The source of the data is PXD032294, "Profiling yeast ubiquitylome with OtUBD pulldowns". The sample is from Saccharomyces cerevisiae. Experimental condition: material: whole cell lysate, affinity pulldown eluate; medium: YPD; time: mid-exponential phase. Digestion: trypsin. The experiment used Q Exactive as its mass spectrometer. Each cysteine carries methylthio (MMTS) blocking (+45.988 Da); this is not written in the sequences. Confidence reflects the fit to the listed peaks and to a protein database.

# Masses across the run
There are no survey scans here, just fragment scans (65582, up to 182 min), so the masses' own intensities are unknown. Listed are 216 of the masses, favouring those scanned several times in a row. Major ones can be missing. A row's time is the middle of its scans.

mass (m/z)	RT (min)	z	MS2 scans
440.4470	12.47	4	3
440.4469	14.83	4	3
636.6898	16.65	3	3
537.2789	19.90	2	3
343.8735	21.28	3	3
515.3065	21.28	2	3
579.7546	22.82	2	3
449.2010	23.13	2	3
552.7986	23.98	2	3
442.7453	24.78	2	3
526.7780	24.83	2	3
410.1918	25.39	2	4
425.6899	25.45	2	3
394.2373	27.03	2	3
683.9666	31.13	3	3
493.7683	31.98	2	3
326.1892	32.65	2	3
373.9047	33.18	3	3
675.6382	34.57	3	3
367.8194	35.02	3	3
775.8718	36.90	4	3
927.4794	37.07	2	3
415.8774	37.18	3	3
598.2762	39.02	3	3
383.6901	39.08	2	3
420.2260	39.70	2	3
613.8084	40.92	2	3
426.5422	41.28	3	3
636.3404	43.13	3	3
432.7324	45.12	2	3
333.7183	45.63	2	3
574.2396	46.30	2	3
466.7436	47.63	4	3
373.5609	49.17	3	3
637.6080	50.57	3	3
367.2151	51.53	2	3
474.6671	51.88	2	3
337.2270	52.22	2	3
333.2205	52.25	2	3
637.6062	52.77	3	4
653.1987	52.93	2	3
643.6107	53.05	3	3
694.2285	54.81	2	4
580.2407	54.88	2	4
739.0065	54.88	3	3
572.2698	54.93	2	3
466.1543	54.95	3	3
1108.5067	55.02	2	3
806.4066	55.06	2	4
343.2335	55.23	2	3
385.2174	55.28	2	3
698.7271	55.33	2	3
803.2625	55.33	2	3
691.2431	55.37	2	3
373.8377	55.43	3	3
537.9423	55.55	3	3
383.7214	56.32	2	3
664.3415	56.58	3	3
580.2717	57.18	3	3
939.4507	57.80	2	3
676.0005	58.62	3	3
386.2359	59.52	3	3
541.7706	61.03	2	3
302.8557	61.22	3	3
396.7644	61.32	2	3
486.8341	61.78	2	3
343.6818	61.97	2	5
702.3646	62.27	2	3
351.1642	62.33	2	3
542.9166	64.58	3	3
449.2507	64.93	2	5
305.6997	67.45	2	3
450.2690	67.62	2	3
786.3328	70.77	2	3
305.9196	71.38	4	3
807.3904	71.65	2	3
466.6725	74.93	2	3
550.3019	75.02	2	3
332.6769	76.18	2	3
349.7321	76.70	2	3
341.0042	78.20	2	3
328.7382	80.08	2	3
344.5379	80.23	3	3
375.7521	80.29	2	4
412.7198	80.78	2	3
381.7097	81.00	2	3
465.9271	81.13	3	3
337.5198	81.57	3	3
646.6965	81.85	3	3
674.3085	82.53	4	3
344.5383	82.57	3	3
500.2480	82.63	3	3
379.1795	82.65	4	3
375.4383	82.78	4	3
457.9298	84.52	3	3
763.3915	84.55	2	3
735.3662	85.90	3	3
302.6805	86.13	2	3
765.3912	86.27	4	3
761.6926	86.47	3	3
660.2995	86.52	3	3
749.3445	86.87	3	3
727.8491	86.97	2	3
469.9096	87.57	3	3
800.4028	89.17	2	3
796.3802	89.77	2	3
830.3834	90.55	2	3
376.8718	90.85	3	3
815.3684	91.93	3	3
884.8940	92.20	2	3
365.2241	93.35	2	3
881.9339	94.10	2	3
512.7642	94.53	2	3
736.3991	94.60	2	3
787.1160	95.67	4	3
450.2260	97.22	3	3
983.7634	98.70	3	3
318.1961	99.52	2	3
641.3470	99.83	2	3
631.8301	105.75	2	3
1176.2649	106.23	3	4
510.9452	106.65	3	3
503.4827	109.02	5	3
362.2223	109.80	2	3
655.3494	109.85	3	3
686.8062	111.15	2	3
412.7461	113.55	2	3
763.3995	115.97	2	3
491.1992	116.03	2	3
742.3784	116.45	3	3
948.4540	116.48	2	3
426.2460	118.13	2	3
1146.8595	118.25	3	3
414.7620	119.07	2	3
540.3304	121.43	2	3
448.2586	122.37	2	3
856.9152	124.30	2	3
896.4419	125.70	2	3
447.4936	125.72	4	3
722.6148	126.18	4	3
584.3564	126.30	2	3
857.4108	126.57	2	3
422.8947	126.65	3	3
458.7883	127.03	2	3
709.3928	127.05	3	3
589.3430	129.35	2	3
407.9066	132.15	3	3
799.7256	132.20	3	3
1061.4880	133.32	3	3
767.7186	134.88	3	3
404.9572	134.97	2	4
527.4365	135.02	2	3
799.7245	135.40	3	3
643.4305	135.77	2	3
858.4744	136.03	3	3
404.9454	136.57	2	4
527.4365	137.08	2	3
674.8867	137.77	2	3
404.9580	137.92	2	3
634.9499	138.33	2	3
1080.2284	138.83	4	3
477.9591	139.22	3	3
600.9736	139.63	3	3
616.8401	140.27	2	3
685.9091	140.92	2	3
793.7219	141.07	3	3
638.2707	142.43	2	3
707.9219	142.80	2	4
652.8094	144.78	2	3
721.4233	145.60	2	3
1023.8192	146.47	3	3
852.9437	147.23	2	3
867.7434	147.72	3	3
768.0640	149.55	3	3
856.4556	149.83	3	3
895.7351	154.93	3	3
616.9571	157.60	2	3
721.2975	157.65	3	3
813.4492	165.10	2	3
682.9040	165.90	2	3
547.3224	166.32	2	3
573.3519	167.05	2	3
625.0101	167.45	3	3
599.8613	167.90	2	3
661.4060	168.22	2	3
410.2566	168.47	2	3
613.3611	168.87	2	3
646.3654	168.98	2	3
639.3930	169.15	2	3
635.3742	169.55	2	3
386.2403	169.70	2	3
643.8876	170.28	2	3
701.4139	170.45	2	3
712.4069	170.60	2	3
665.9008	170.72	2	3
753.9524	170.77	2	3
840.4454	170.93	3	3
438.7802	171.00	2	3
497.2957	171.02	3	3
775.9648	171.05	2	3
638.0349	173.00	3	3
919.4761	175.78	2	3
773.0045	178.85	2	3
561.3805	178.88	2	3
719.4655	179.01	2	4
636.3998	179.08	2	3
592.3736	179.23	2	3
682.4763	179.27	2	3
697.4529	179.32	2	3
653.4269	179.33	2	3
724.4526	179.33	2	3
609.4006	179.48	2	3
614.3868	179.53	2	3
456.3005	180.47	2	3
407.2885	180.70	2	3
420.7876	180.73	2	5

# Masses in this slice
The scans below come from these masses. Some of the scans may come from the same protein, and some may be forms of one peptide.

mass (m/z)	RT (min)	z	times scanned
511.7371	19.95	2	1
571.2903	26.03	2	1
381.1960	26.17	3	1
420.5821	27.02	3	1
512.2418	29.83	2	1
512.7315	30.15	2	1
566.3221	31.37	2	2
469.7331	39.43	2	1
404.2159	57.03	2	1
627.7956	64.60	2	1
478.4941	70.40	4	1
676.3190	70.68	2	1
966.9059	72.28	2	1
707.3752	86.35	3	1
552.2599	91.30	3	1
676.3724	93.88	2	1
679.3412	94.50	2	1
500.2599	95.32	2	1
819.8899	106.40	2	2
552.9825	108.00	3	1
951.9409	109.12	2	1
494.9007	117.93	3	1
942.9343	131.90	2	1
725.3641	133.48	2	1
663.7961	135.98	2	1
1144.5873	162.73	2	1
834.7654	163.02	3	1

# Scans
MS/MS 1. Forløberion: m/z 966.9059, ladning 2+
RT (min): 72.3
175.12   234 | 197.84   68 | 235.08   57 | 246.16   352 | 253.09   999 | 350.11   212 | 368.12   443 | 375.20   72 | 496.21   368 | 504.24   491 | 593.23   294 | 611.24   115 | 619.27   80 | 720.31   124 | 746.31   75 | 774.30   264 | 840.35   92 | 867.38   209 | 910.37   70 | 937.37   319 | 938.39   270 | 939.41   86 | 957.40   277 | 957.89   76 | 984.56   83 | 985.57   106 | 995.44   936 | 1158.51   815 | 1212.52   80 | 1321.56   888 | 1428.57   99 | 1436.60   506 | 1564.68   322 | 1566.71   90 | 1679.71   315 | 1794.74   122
Likeliest peptide: HDDKDYYGAFTDEEAR isolated at M+1
Assignment confidence: near certain, 99%
Source protein: Thiamine transporter (THI7, Q05998) (or a close relative)
Assignments: 175.12 y1, 246.16 y2, 375.20 y3, 504.24 y4, 619.27 y5, 720.31 y6, 867.38 y7, 995.44 y9, 1158.51 y10, 1321.56 y11, 1436.60 y12, 1564.68 y13, 1679.71 y14, 840.35 y14++, 1794.74 y15, 253.09 b2, 368.12 b3, 496.21 b4, 611.24 b5, 774.30 b6, 937.37 b7, 1428.57 b12, 235.08 b2-H2O, 350.11 b3-H2O, 593.23 b5-H2O, 746.31 a6, 957.40 prec-H2O++, 957.89 prec-NH3++

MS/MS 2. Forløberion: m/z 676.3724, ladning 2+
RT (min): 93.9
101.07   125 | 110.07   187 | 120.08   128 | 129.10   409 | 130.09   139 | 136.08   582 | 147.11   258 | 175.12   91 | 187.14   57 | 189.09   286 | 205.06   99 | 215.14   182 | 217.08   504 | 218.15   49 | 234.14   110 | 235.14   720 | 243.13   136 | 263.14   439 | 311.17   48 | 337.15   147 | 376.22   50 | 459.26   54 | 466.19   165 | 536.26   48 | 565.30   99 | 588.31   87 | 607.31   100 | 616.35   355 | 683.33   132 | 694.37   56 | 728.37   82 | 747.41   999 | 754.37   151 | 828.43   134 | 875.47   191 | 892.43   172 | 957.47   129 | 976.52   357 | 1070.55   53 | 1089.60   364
Likeliest peptide: YVLTQPNVYVR
Assignment confidence: near certain, 99%
Source protein: Oxysterol-binding protein homolog 6 (OSH6, Q02201)
Assignments: 175.12 y1, 747.41 y6, 875.47 y7, 976.52 y8, 1089.60 y9, 263.14 b2, 376.22 b3, 459.26 b4-H2O, 235.14 a2, 187.14 int. LT-CO, 215.14 int. LT, 311.17 int. PNV, 101.07 imm(Q), 136.08 imm(Y)

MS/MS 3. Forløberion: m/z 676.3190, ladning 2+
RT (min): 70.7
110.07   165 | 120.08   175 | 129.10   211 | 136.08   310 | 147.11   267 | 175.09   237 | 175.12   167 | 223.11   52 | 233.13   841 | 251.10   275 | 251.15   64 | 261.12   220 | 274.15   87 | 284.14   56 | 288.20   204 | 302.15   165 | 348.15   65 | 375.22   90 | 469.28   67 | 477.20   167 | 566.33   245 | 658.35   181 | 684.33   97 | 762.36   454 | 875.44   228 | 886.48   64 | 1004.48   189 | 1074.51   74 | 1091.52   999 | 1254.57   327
Likeliest peptide: PYSEISEEEIR
Assignment confidence: near certain, 99%
Source protein: Thiamine transporter (THI7, Q05998) (or a close relative)
Assignments: 175.12 y1, 288.20 y2, 762.36 y6, 875.44 y7, 1004.48 y8, 1091.52 y9, 1254.57 y10, 261.12 b2, 348.15 b3, 477.20 b4, 233.13 a2, 223.11 int. YS-CO, 251.10 int. YS, 136.08 imm(Y)

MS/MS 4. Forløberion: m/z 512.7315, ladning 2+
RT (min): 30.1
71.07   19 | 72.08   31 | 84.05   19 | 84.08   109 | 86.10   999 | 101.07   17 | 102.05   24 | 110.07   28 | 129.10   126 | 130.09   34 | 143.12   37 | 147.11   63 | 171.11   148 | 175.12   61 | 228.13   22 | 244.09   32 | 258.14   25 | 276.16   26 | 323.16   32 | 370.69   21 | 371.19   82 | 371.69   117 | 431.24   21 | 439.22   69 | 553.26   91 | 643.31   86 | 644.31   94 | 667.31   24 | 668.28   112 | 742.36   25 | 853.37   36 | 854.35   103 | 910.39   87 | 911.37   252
Likeliest peptide: LGGEN(+0.98)NYEK
Assignment confidence: very likely, 95%
Source protein: Alanine/arginine aminopeptidase (AAP1, P37898)
Assignments: 147.11 y1, 276.16 y2, 439.22 y3, 553.26 y4, 668.28 y5, 854.35 y7, 911.37 y8, 171.11 b2, 228.13 b3, 129.10 y1-H2O, 130.09 y1-NH3, 258.14 y2-H2O, 143.12 a2, 244.09 int. GGE, 84.05 imm(E-H2O), 84.08 imm(K-NH3), 86.10 imm(L/I), 102.05 imm(E)

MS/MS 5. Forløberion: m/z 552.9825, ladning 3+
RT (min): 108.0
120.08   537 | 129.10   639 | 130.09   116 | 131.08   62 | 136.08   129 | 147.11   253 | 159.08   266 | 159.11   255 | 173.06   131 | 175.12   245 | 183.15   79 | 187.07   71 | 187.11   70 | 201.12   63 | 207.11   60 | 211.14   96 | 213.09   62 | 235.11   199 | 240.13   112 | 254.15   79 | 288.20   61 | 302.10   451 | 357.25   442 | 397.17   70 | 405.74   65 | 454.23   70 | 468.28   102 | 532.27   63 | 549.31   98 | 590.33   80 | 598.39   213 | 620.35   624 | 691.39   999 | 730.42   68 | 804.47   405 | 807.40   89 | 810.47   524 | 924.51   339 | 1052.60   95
Likeliest peptide: ASVSFLKNPDLQPIK
Assignment confidence: near certain, 99%
Source protein: Thiamine transporter (THI7, Q05998)
Assignments: 147.11 y1, 357.25 y3, 598.39 y5, 810.47 y7, 405.74 y7++, 924.51 y8, 1052.60 y9, 159.08 b2, 129.10 y1-H2O, 130.09 y1-NH3, 468.28 y4-NH3, 691.39 y12-H2O++, 240.13 b3-H2O, 131.08 a2, 159.11 int. SV-CO, 183.15 int. PI-CO, 187.11 int. SV, 207.11 int. SF-CO, 211.14 int. PI, 213.09 int. PD, 235.11 int. SF, 454.23 int. PDLQ, 120.08 imm(F)

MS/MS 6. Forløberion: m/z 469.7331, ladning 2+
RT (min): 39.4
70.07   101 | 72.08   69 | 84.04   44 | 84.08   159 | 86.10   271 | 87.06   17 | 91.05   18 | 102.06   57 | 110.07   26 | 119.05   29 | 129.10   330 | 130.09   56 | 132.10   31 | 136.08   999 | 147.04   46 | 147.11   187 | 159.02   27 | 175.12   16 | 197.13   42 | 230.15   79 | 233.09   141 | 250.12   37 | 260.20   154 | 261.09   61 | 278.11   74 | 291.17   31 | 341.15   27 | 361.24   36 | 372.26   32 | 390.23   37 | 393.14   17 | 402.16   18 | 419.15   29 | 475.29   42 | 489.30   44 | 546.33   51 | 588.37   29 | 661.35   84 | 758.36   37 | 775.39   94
Likeliest peptide: YNDANTKL
Assignment confidence: near certain, 99%
Source protein: Vacuolar transporter chaperone complex subunit 1 (VTC1, P40046)
Assignments: 132.10 y1, 260.20 y2, 361.24 y3, 475.29 y4, 546.33 y5, 661.35 y6, 775.39 y7, 278.11 b2, 393.14 b3, 758.36 y7-NH3, 261.09 b2-NH3, 250.12 a2, 230.15 int. TK, 402.16 int. DANT, 84.08 imm(K-NH3), 86.10 imm(L/I), 87.06 imm(N), 136.08 imm(Y)

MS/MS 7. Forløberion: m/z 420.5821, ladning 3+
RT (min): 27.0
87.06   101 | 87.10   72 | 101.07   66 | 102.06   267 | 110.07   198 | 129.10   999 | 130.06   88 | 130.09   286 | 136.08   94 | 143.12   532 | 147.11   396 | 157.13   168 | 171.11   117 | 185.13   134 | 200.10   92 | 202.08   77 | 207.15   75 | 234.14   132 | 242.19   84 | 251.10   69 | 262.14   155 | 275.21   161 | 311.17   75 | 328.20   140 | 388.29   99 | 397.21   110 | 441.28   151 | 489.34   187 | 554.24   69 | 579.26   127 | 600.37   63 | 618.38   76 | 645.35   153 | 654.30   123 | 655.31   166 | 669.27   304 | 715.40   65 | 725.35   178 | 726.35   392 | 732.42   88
Likeliest peptide: KAQISNETIKK
Assignment confidence: near certain, 99%
Source protein: U3 small nucleolar RNA-associated protein 22 (UTP22, P53254)
Assignments: 147.11 y1, 275.21 y2, 388.29 y3, 489.34 y4, 618.38 y5, 732.42 y6, 328.20 b3, 441.28 b4, 129.10 y1-H2O, 130.09 y1-NH3, 600.37 y5-H2O, 715.40 y6-NH3, 311.17 b3-NH3, 87.06 imm(N), 101.07 imm(Q), 102.06 imm(E)

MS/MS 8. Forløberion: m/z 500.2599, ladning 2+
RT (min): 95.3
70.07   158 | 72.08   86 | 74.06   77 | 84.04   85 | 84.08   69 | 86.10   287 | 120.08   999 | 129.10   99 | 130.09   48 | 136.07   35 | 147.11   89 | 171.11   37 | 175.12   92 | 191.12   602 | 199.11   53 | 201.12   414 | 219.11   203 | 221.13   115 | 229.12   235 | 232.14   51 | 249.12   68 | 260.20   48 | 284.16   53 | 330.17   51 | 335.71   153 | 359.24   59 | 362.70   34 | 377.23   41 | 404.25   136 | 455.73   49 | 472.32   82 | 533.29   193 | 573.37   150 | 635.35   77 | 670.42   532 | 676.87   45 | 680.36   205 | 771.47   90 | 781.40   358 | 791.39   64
Likeliest peptide: AFTFEGSLK
Assignment confidence: near certain, 99%
Source protein: Alanine/arginine aminopeptidase (AAP1, P37898)
Assignments: 147.11 y1, 260.20 y2, 404.25 y4, 533.29 y5, 680.36 y6, 781.40 y7, 219.11 b2, 129.10 y1-H2O, 130.09 y1-NH3, 455.73 y8-H2O++, 191.12 a2, 201.12 int. SL, 221.13 int. FT-CO, 249.12 int. FT, 74.06 imm(T), 84.04 imm(E-H2O), 84.08 imm(K-NH3), 86.10 imm(L/I), 120.08 imm(F)

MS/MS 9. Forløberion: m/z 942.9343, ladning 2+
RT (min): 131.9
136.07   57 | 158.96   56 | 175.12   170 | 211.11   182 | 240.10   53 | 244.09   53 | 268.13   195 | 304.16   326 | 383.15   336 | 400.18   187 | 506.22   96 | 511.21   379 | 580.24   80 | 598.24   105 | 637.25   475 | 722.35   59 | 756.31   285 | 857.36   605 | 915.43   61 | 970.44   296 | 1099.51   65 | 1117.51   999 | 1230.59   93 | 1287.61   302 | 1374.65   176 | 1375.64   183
Likeliest peptide: IN(-17.03)GDQSGIFITSYSDER
Assignment confidence: likely, 70%
Not ruled out: other [long shot, 30%]
Source protein: Alanine/arginine aminopeptidase (AAP1, P37898), if the peptide is right
Assignments: 175.12 y1, 304.16 y2, 506.22 y4, 756.31 y6, 857.36 y7, 970.44 y8, 1117.51 y9, 1230.59 y10, 1287.61 y11, 1374.65 y12, 211.11 b2, 268.13 b3, 383.15 b4, 511.21 b5, 598.24 b6, 580.24 b6-H2O, 637.25 b7-H2O, 244.09 int. DQ, 136.07 imm(Y), 1375.64 y12 M+1

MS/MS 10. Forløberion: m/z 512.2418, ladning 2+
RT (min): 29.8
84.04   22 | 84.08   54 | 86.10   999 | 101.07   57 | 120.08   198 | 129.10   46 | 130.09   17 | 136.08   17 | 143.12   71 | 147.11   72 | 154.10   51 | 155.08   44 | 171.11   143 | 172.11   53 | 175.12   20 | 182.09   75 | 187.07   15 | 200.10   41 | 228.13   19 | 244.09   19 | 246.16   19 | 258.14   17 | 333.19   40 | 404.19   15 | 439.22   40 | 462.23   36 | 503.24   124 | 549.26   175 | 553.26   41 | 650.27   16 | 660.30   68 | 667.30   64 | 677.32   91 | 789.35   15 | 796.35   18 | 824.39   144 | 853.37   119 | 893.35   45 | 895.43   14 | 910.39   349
Against scan 4, the neutral mass is about 0.98 Da lighter. Shared peaks include scan 4's b2, b3, y1, y3 and y4. Moved by the same mass: that scan's y5 to 667.30, y7 to 853.37, y8 to 910.39.
Likeliest peptide: LGGENNYEK
Assignment confidence: near certain, 99%
Source protein: Alanine/arginine aminopeptidase (AAP1, P37898)
Assignments: 147.11 y1, 439.22 y3, 553.26 y4, 667.30 y5, 796.35 y6, 853.37 y7, 910.39 y8, 171.11 b2, 228.13 b3, 129.10 y1-H2O, 130.09 y1-NH3, 258.14 y2-H2O, 650.27 y5-NH3, 893.35 y8-NH3, 143.12 a2, 187.07 int. GE, 244.09 int. EN, 84.04 imm(E-H2O), 84.08 imm(K-NH3), 86.10 imm(L/I), 136.08 imm(Y)

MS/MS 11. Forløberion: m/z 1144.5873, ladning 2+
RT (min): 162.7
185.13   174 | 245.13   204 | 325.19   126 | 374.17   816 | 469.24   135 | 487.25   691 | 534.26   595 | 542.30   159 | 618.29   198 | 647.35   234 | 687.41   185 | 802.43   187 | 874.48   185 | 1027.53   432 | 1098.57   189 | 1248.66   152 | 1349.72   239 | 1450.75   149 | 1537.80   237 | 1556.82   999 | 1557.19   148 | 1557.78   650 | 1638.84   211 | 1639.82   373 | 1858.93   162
Likeliest peptide: ALSASGYTSTTNFLNLISNWK
Assignment confidence: very likely, 90%
Source protein: Alanine/arginine aminopeptidase (AAP1, P37898)
Assignments: 534.26 y4, 647.35 y5, 874.48 y7, 1248.66 y10, 1349.72 y11, 1450.75 y12, 1537.80 y13, 1638.84 y14, 1858.93 y16, 185.13 b2, 487.25 b6, 325.19 b4-H2O, 469.24 b6-H2O

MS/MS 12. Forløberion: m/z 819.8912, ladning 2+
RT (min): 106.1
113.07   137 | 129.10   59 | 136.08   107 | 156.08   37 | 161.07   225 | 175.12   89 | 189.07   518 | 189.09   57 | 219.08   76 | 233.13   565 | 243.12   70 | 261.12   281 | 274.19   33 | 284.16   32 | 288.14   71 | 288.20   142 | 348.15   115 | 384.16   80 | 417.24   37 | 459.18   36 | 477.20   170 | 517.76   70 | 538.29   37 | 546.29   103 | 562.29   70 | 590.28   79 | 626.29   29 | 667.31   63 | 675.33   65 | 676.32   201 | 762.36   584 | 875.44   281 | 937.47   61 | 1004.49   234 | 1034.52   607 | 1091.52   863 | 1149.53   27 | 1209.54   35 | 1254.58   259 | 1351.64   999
Against scan 3, this peptide measures about 287.14 Da heavier. Shared peaks include scan 3's y1, y2, y6, y7, y8, y9 and y10.
Likeliest peptide: GMVPYSEISEEEIR
Assignment confidence: near certain, 99%
Source protein: Thiamine transporter (THI7, Q05998) (or a close relative)
Assignments: 175.12 y1, 288.20 y2, 417.24 y3, 546.29 y4, 675.33 y5, 762.36 y6, 875.44 y7, 1004.49 y8, 1091.52 y9, 1254.58 y10, 1351.64 y11, 676.32 y11++, 189.07 b2, 288.14 b3, 667.31 y11-H2O++, 161.07 a2, 233.13 int. PY-CO, 261.12 int. PY, 348.15 int. PYS, 477.20 int. PYSE, 590.28 int. PYSEI, 136.08 imm(Y)

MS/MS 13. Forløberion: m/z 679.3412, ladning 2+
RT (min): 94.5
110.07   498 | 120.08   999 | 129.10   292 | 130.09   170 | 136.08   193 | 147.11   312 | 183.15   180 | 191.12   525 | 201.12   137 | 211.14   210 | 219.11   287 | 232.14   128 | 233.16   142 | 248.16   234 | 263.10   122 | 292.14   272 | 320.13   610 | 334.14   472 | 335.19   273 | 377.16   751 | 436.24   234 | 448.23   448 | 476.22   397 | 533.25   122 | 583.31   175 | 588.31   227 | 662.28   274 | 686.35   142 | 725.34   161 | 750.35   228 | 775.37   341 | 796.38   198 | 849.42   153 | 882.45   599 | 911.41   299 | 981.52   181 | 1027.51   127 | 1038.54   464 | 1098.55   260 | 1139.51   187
Likeliest peptide: (-17.03)-QAHGVGELFTSTK
Assignment confidence: near certain, 99%
Source protein: Thiamine transporter (THI7, Q05998)
Assignments: 147.11 y1, 248.16 y2, 335.19 y3, 436.24 y4, 583.31 y5, 882.45 y8, 981.52 y9, 1038.54 y10, 588.31 y11++, 320.13 b3, 377.16 b4, 476.22 b5, 533.25 b6, 662.28 b7, 775.37 b8, 129.10 y1-H2O, 130.09 y1-NH3, 292.14 a3, 448.23 a5, 110.07 imm(H), 120.08 imm(F)

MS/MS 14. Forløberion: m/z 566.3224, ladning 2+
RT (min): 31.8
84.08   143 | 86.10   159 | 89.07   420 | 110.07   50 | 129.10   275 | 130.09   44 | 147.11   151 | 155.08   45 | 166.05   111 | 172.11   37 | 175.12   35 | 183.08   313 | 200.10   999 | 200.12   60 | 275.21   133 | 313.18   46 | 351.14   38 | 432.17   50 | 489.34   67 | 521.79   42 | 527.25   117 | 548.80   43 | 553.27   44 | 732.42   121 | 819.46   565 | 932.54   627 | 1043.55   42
Relative to scan 7, this peptide measures about 128.09 Da lighter. The peaks in common include that scan's y1, y2, y4 and y6. Shifted by that mass: scan 7's b3 to 200.10 (b2 here), b4 to 313.18 (b3 here).
Likeliest peptide: AQISNETIKK
Assignment confidence: near certain, 99%
Source protein: U3 small nucleolar RNA-associated protein 22 (UTP22, P53254)
Assignments: 147.11 y1, 275.21 y2, 489.34 y4, 732.42 y6, 819.46 y7, 932.54 y8, 200.10 b2, 313.18 b3, 129.10 y1-H2O, 130.09 y1-NH3, 521.79 y9-H2O++, 183.08 b2-NH3, 172.11 a2, 84.08 imm(K-NH3), 86.10 imm(L/I)

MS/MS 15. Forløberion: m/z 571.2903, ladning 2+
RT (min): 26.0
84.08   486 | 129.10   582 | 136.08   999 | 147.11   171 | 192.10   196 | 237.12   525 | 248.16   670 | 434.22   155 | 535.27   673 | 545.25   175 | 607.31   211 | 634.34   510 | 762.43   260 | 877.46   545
Likeliest peptide: YTDKVTGETK
Assignment confidence: near certain, 99%
Source protein: Alanine/arginine aminopeptidase (AAP1, P37898)
Assignments: 147.11 y1, 248.16 y2, 434.22 y4, 535.27 y5, 634.34 y6, 762.43 y7, 877.46 y8, 607.31 b5, 129.10 y1-H2O, 237.12 a2, 84.08 imm(K-NH3), 136.08 imm(Y)

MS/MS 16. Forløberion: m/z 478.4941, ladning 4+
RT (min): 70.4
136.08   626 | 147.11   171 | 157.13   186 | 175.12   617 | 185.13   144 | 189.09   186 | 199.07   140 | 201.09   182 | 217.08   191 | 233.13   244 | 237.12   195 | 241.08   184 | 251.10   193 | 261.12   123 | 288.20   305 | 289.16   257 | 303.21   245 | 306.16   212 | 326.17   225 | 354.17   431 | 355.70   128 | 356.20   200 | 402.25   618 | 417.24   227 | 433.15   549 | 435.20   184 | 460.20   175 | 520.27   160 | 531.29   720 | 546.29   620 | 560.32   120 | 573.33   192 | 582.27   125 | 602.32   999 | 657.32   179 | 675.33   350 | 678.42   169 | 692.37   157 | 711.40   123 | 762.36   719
Relative to scan 12, this peptide measures about 272.18 Da heavier. Recurring here: that scan's y1, y2, y3, y4, y5 and y6. Moved by the same mass: scan 12's b3 to 560.32 (b5 here).
Likeliest peptide: KKGM(+15.99)VPYSEISEEEIR
Assignment confidence: very likely, 90%
Source protein: Thiamine transporter (THI7, Q05998) (or a close relative)
Assignments: 175.12 y1, 288.20 y2, 417.24 y3, 546.29 y4, 675.33 y5, 762.36 y6, 560.32 b5, 657.32 y5-H2O, 136.08 imm(Y)

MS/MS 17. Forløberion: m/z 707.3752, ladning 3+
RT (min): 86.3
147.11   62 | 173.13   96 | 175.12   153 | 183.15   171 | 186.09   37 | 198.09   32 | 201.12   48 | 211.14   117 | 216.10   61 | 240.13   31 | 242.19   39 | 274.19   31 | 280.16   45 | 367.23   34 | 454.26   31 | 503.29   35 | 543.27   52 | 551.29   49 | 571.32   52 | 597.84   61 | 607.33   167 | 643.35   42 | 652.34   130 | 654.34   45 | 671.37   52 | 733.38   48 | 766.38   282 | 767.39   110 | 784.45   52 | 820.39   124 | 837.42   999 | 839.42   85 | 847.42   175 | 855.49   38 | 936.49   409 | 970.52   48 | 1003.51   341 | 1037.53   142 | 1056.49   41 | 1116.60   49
Likeliest peptide: LKDVTNIANNTVANTNYVR
Assignment confidence: near certain, 99%
Source protein: PHO85 cyclin-1 (PCL1, P24867)
Assignments: 175.12 y1, 274.19 y2, 551.29 y4, 652.34 y5, 766.38 y6, 837.42 y7, 936.49 y8, 1037.53 y9, 242.19 b2, 671.37 b6, 784.45 b7, 855.49 b8, 820.39 y7-NH3, 654.34 b6-NH3, 173.13 int. VT-CO, 186.09 int. AN, 198.09 int. TN-H2O, 201.12 int. VT, 216.10 int. TN

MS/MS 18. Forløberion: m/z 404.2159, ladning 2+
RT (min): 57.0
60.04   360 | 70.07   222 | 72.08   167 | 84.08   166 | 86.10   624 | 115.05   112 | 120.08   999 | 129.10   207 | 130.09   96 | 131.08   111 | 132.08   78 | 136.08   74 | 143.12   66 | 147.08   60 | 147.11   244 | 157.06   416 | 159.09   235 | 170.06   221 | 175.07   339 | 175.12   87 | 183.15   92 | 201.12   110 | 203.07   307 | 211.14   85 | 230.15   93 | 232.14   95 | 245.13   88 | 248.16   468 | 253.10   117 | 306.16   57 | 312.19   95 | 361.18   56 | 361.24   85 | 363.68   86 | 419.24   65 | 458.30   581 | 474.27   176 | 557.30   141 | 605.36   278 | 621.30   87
Likeliest peptide: SDFPITK
Assignment confidence: near certain, 99%
Source protein: U3 small nucleolar RNA-associated protein 22 (UTP22, P53254)
Assignments: 147.11 y1, 248.16 y2, 361.24 y3, 458.30 y4, 605.36 y5, 203.07 b2, 129.10 y1-H2O, 130.09 y1-NH3, 230.15 y2-H2O, 60.04 a1, 175.07 a2, 183.15 int. PI-CO, 211.14 int. PI, 245.13 int. FP, 312.19 int. PIT, 70.07 imm(P), 84.08 imm(K-NH3), 86.10 imm(L/I), 120.08 imm(F)

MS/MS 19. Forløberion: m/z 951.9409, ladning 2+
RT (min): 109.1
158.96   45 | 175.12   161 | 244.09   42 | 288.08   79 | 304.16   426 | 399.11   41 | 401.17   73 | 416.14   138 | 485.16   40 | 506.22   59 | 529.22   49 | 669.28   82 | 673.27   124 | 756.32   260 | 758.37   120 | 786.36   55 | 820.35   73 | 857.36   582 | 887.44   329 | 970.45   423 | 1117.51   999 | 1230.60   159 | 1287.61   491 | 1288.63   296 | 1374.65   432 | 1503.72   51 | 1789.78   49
Likeliest peptide: IN(+0.98)GDQSGIFITSYSDER
Assignment confidence: near certain, 99%
Source protein: Alanine/arginine aminopeptidase (AAP1, P37898)
Assignments: 175.12 y1, 304.16 y2, 506.22 y4, 669.28 y5, 756.32 y6, 857.36 y7, 970.45 y8, 1117.51 y9, 1230.60 y10, 1287.61 y11, 1374.65 y12, 1789.78 y16, 401.17 b4, 529.22 b5, 673.27 b7, 786.36 b8, 758.37 a8, 244.09 int. DQ, 288.08 int. N(+0.98)GD, 416.14 int. N(+0.98)GDQ

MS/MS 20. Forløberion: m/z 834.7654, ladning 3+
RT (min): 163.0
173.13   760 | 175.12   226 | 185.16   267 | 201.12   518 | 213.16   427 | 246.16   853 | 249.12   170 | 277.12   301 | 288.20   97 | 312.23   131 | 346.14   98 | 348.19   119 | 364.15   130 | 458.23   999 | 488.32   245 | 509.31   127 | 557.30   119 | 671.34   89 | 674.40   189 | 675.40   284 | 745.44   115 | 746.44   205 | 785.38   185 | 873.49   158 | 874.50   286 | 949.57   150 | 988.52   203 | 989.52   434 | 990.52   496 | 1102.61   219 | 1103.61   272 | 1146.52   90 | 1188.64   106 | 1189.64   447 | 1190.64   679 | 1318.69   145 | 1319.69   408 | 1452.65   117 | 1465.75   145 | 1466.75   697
Likeliest peptide: unknown

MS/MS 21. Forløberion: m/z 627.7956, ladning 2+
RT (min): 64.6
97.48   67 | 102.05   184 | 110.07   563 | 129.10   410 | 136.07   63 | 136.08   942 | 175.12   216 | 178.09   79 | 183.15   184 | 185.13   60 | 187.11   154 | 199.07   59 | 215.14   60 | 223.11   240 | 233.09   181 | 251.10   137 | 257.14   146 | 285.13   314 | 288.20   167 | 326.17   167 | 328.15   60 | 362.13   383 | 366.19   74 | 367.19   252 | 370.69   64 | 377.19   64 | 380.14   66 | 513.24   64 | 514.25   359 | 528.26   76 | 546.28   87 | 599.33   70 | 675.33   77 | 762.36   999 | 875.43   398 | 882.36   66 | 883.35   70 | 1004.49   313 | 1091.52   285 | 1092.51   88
Compared with scan 3, this peptide measures about 97.05 Da lighter. The peaks in common include scan 3's y1, y2, y6, y7, y8 and y9. Moved by the same mass: that scan's b3 to 251.10 (b2 here), b4 to 380.14 (b3 here).
Likeliest peptide: YSEISEEEIR
Assignment confidence: near certain, 99%
Source protein: Thiamine transporter (THI7, Q05998) (or a close relative)
Assignments: 175.12 y1, 288.20 y2, 546.28 y4, 675.33 y5, 762.36 y6, 875.43 y7, 1004.49 y8, 1091.52 y9, 251.10 b2, 380.14 b3, 233.09 b2-H2O, 362.13 b3-H2O, 223.11 a2, 102.05 imm(E), 136.08 imm(Y)

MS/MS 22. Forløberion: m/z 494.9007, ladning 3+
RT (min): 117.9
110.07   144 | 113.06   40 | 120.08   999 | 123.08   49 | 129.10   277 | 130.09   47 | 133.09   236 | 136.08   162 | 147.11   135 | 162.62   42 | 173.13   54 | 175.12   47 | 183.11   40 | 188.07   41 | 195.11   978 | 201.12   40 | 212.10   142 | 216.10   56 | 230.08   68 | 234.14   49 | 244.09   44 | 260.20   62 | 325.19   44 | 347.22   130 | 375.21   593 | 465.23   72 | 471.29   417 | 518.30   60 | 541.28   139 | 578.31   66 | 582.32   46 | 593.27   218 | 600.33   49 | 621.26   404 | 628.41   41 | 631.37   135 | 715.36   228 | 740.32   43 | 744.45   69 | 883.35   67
Likeliest peptide: RAFPCFDEPNLK
Assignment confidence: near certain, 99%
Source protein: Alanine/arginine aminopeptidase (AAP1, P37898) (or a close relative)
Assignments: 147.11 y1, 260.20 y2, 471.29 y4, 600.33 y5, 715.36 y6, 375.21 b3, 621.26 b5, 883.35 b7, 129.10 y1-H2O, 130.09 y1-NH3, 582.32 y5-H2O, 347.22 a3, 593.27 a5, 212.10 int. PN, 325.19 int. PNL, 120.08 imm(F)

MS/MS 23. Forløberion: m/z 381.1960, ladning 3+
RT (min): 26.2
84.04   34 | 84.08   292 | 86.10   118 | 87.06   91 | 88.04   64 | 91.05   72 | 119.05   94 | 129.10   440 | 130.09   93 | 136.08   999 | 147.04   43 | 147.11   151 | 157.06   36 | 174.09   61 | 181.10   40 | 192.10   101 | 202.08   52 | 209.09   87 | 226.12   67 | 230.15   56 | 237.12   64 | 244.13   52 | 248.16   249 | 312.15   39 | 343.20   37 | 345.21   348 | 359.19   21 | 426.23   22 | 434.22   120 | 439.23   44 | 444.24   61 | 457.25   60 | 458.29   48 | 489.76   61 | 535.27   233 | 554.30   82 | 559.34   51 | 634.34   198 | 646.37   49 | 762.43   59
The same neutral mass as scan 15, at another charge and at about the same time. Shared peaks include scan 15's y1, y2, y4, y5, y6 and y7.
Likeliest peptide: YTDKVTGETK
Assignment confidence: near certain, 99%
Source protein: Alanine/arginine aminopeptidase (AAP1, P37898)
Assignments: 147.11 y1, 248.16 y2, 434.22 y4, 535.27 y5, 634.34 y6, 762.43 y7, 439.23 y8++, 489.76 y9++, 129.10 y1-H2O, 130.09 y1-NH3, 230.15 y2-H2O, 359.19 y3-H2O, 237.12 a2, 244.13 int. DK, 343.20 int. DKV, 444.24 int. TDKV, 84.04 imm(E-H2O), 84.08 imm(K-NH3), 88.04 imm(D), 136.08 imm(Y)

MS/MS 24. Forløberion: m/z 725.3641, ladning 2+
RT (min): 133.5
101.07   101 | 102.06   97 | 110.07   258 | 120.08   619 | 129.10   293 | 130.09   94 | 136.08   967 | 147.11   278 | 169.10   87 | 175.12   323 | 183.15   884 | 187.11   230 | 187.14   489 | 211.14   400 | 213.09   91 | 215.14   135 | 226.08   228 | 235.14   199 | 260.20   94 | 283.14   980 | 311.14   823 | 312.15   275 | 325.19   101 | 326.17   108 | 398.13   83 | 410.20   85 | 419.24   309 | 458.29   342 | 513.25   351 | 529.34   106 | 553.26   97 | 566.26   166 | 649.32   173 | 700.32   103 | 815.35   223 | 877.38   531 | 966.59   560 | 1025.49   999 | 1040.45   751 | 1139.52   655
Likeliest peptide: VDPLPLDFENYK
Assignment confidence: near certain, 99%
Source protein: Uncharacterized protein YJR142W (YJR142W, P47173)
Assignments: 147.11 y1, 553.26 y4, 700.32 y5, 815.35 y6, 1025.49 y8, 513.25 y8++, 312.15 b3, 129.10 y1-H2O, 130.09 y1-NH3, 187.11 a2, 326.17 int. DPL, 102.06 imm(E), 120.08 imm(F), 136.08 imm(Y)

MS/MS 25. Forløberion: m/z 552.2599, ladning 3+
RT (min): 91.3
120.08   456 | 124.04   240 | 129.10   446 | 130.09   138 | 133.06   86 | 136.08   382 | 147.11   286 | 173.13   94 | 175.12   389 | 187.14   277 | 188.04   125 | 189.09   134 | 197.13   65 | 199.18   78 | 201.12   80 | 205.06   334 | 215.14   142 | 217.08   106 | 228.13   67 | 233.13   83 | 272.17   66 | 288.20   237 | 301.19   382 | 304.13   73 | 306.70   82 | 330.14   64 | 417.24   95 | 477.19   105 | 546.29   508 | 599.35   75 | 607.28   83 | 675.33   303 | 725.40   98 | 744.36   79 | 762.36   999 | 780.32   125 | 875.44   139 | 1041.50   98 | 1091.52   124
Against scan 12, the neutral mass is about 15.99 Da heavier. Shared peaks include scan 12's y1, y2, y3, y4, y5, y6, y7 and y9. Moved by the same mass: scan 12's b2 to 205.06, b3 to 304.13.
Likeliest peptide: GM(+15.99)VPYSEISEEEIR
Assignment confidence: near certain, 99%
Source protein: Thiamine transporter (THI7, Q05998) (or a close relative)
Assignments: 175.12 y1, 288.20 y2, 417.24 y3, 546.29 y4, 675.33 y5, 762.36 y6, 875.44 y7, 1091.52 y9, 205.06 b2, 304.13 b3, 780.32 b7, 744.36 y6-H2O, 173.13 int. IS-CO, 189.09 int. SE-CO, 197.13 int. VP, 201.12 int. IS, 217.08 int. SE, 477.19 int. PYSE, 136.08 imm(Y)

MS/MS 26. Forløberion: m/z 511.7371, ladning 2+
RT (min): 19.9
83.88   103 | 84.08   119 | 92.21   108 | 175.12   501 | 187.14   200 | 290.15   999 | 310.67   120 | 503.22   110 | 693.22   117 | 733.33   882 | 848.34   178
Likeliest peptide: RGSGPYDDR
Assignment confidence: very likely, 90%
Source protein: Vacuolar transporter chaperone complex subunit 1 (VTC1, P40046)
Assignments: 175.12 y1, 290.15 y2, 733.33 b7, 848.34 b8, 503.22 prec-NH3++

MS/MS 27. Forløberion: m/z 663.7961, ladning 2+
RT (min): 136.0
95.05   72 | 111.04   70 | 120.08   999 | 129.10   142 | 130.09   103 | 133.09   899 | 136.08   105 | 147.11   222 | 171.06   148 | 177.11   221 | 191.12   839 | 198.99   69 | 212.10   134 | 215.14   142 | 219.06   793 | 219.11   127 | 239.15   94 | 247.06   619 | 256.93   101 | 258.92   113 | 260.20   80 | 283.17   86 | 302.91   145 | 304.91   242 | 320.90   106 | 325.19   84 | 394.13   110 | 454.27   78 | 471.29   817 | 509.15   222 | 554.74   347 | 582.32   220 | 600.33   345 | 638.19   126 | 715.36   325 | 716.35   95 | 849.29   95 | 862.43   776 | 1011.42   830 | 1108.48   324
Relative to scan 22, this peptide measures about 156.10 Da lighter. The peaks in common include that scan's y1, y2, y4, y5 and y6. Shifted by that mass: scan 22's b3 to 219.11 (b2 here).
Likeliest peptide: AFPCFDEPNLK
Assignment confidence: near certain, 99%
Source protein: Alanine/arginine aminopeptidase (AAP1, P37898) (or a close relative)
Assignments: 147.11 y1, 260.20 y2, 471.29 y4, 600.33 y5, 715.36 y6, 862.43 y7, 1011.42 y8, 1108.48 y9, 554.74 y9++, 219.11 b2, 129.10 y1-H2O, 130.09 y1-NH3, 454.27 y4-NH3, 582.32 y5-H2O, 191.12 a2, 212.10 int. PN, 219.06 int. PC-CO, 247.06 int. PC, 325.19 int. PNL, 394.13 int. FPC, 509.15 int. PCFD, 638.19 int. PCFDE, 120.08 imm(F)

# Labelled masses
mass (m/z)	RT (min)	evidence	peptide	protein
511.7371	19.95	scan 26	RGSGPYDDR	VTC1
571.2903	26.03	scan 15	YTDKVTGETK	AAP1
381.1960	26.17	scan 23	YTDKVTGETK	AAP1
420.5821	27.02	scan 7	KAQISNETIKK	UTP22
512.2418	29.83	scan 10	LGGENNYEK	AAP1
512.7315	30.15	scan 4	LGGEN(+0.98)NYEK	AAP1
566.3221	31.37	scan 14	AQISNETIKK	UTP22
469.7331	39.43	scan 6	YNDANTKL	VTC1
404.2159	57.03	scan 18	SDFPITK	UTP22
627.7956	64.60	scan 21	YSEISEEEIR	THI7 (or a close relative)
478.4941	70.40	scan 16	KKGM(+15.99)VPYSEISEEEIR	THI7 (or a close relative)
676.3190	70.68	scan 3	PYSEISEEEIR	THI7 (or a close relative)
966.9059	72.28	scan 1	HDDKDYYGAFTDEEAR isolated at M+1	THI7 (or a close relative)
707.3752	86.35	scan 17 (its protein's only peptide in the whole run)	LKDVTNIANNTVANTNYVR	PCL1 (rests on one peptide)
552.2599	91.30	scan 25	GM(+15.99)VPYSEISEEEIR	THI7 (or a close relative)
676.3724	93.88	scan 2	YVLTQPNVYVR	OSH6
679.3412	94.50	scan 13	(-17.03)-QAHGVGELFTSTK	THI7
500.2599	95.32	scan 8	AFTFEGSLK	AAP1
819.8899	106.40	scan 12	GMVPYSEISEEEIR	THI7 (or a close relative)
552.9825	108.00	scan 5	ASVSFLKNPDLQPIK	THI7
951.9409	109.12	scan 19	IN(+0.98)GDQSGIFITSYSDER	AAP1
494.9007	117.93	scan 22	RAFPCFDEPNLK	AAP1 (or a close relative)
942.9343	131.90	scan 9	IN(-17.03)GDQSGIFITSYSDER (uncertain)	AAP1, if the peptide is right
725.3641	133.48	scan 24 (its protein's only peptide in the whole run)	VDPLPLDFENYK	YJR142W (rests on one peptide)
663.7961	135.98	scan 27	AFPCFDEPNLK	AAP1 (or a close relative)
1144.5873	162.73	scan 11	ALSASGYTSTTNFLNLISNWK	AAP1
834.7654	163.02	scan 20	unlabelled	-

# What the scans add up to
- Scans 1, 3, 5, 12, 13, 16, 21 and 25: 7 peptides of Thiamine transporter (THI7, Q05998). These scans cover residues 22-36, 220-232 and 510-541 of its 598 residues. 5 of the peptides could also come from a close relative.
- Scans 4, 8, 10, 11, 15, 19, 22, 23 and 27: 7 peptides of Alanine/arginine aminopeptidase (AAP1, P37898). These scans cover residues 25-33, 115-124, 138-149, 520-536, 561-581 and 694-702 of its 856 residues. 2 of the peptides could also come from a close relative. Scan 9 may belong here too.
- Scans 6 and 26: 2 peptides of Vacuolar transporter chaperone complex subunit 1 (VTC1, P40046). These scans cover residues 90-98 and 122-129 of its 129 residues.
- Scans 7, 14 and 18: 3 peptides of U3 small nucleolar RNA-associated protein 22 (UTP22, P53254). These scans cover residues 590-596 and 693-703 of its 1237 residues.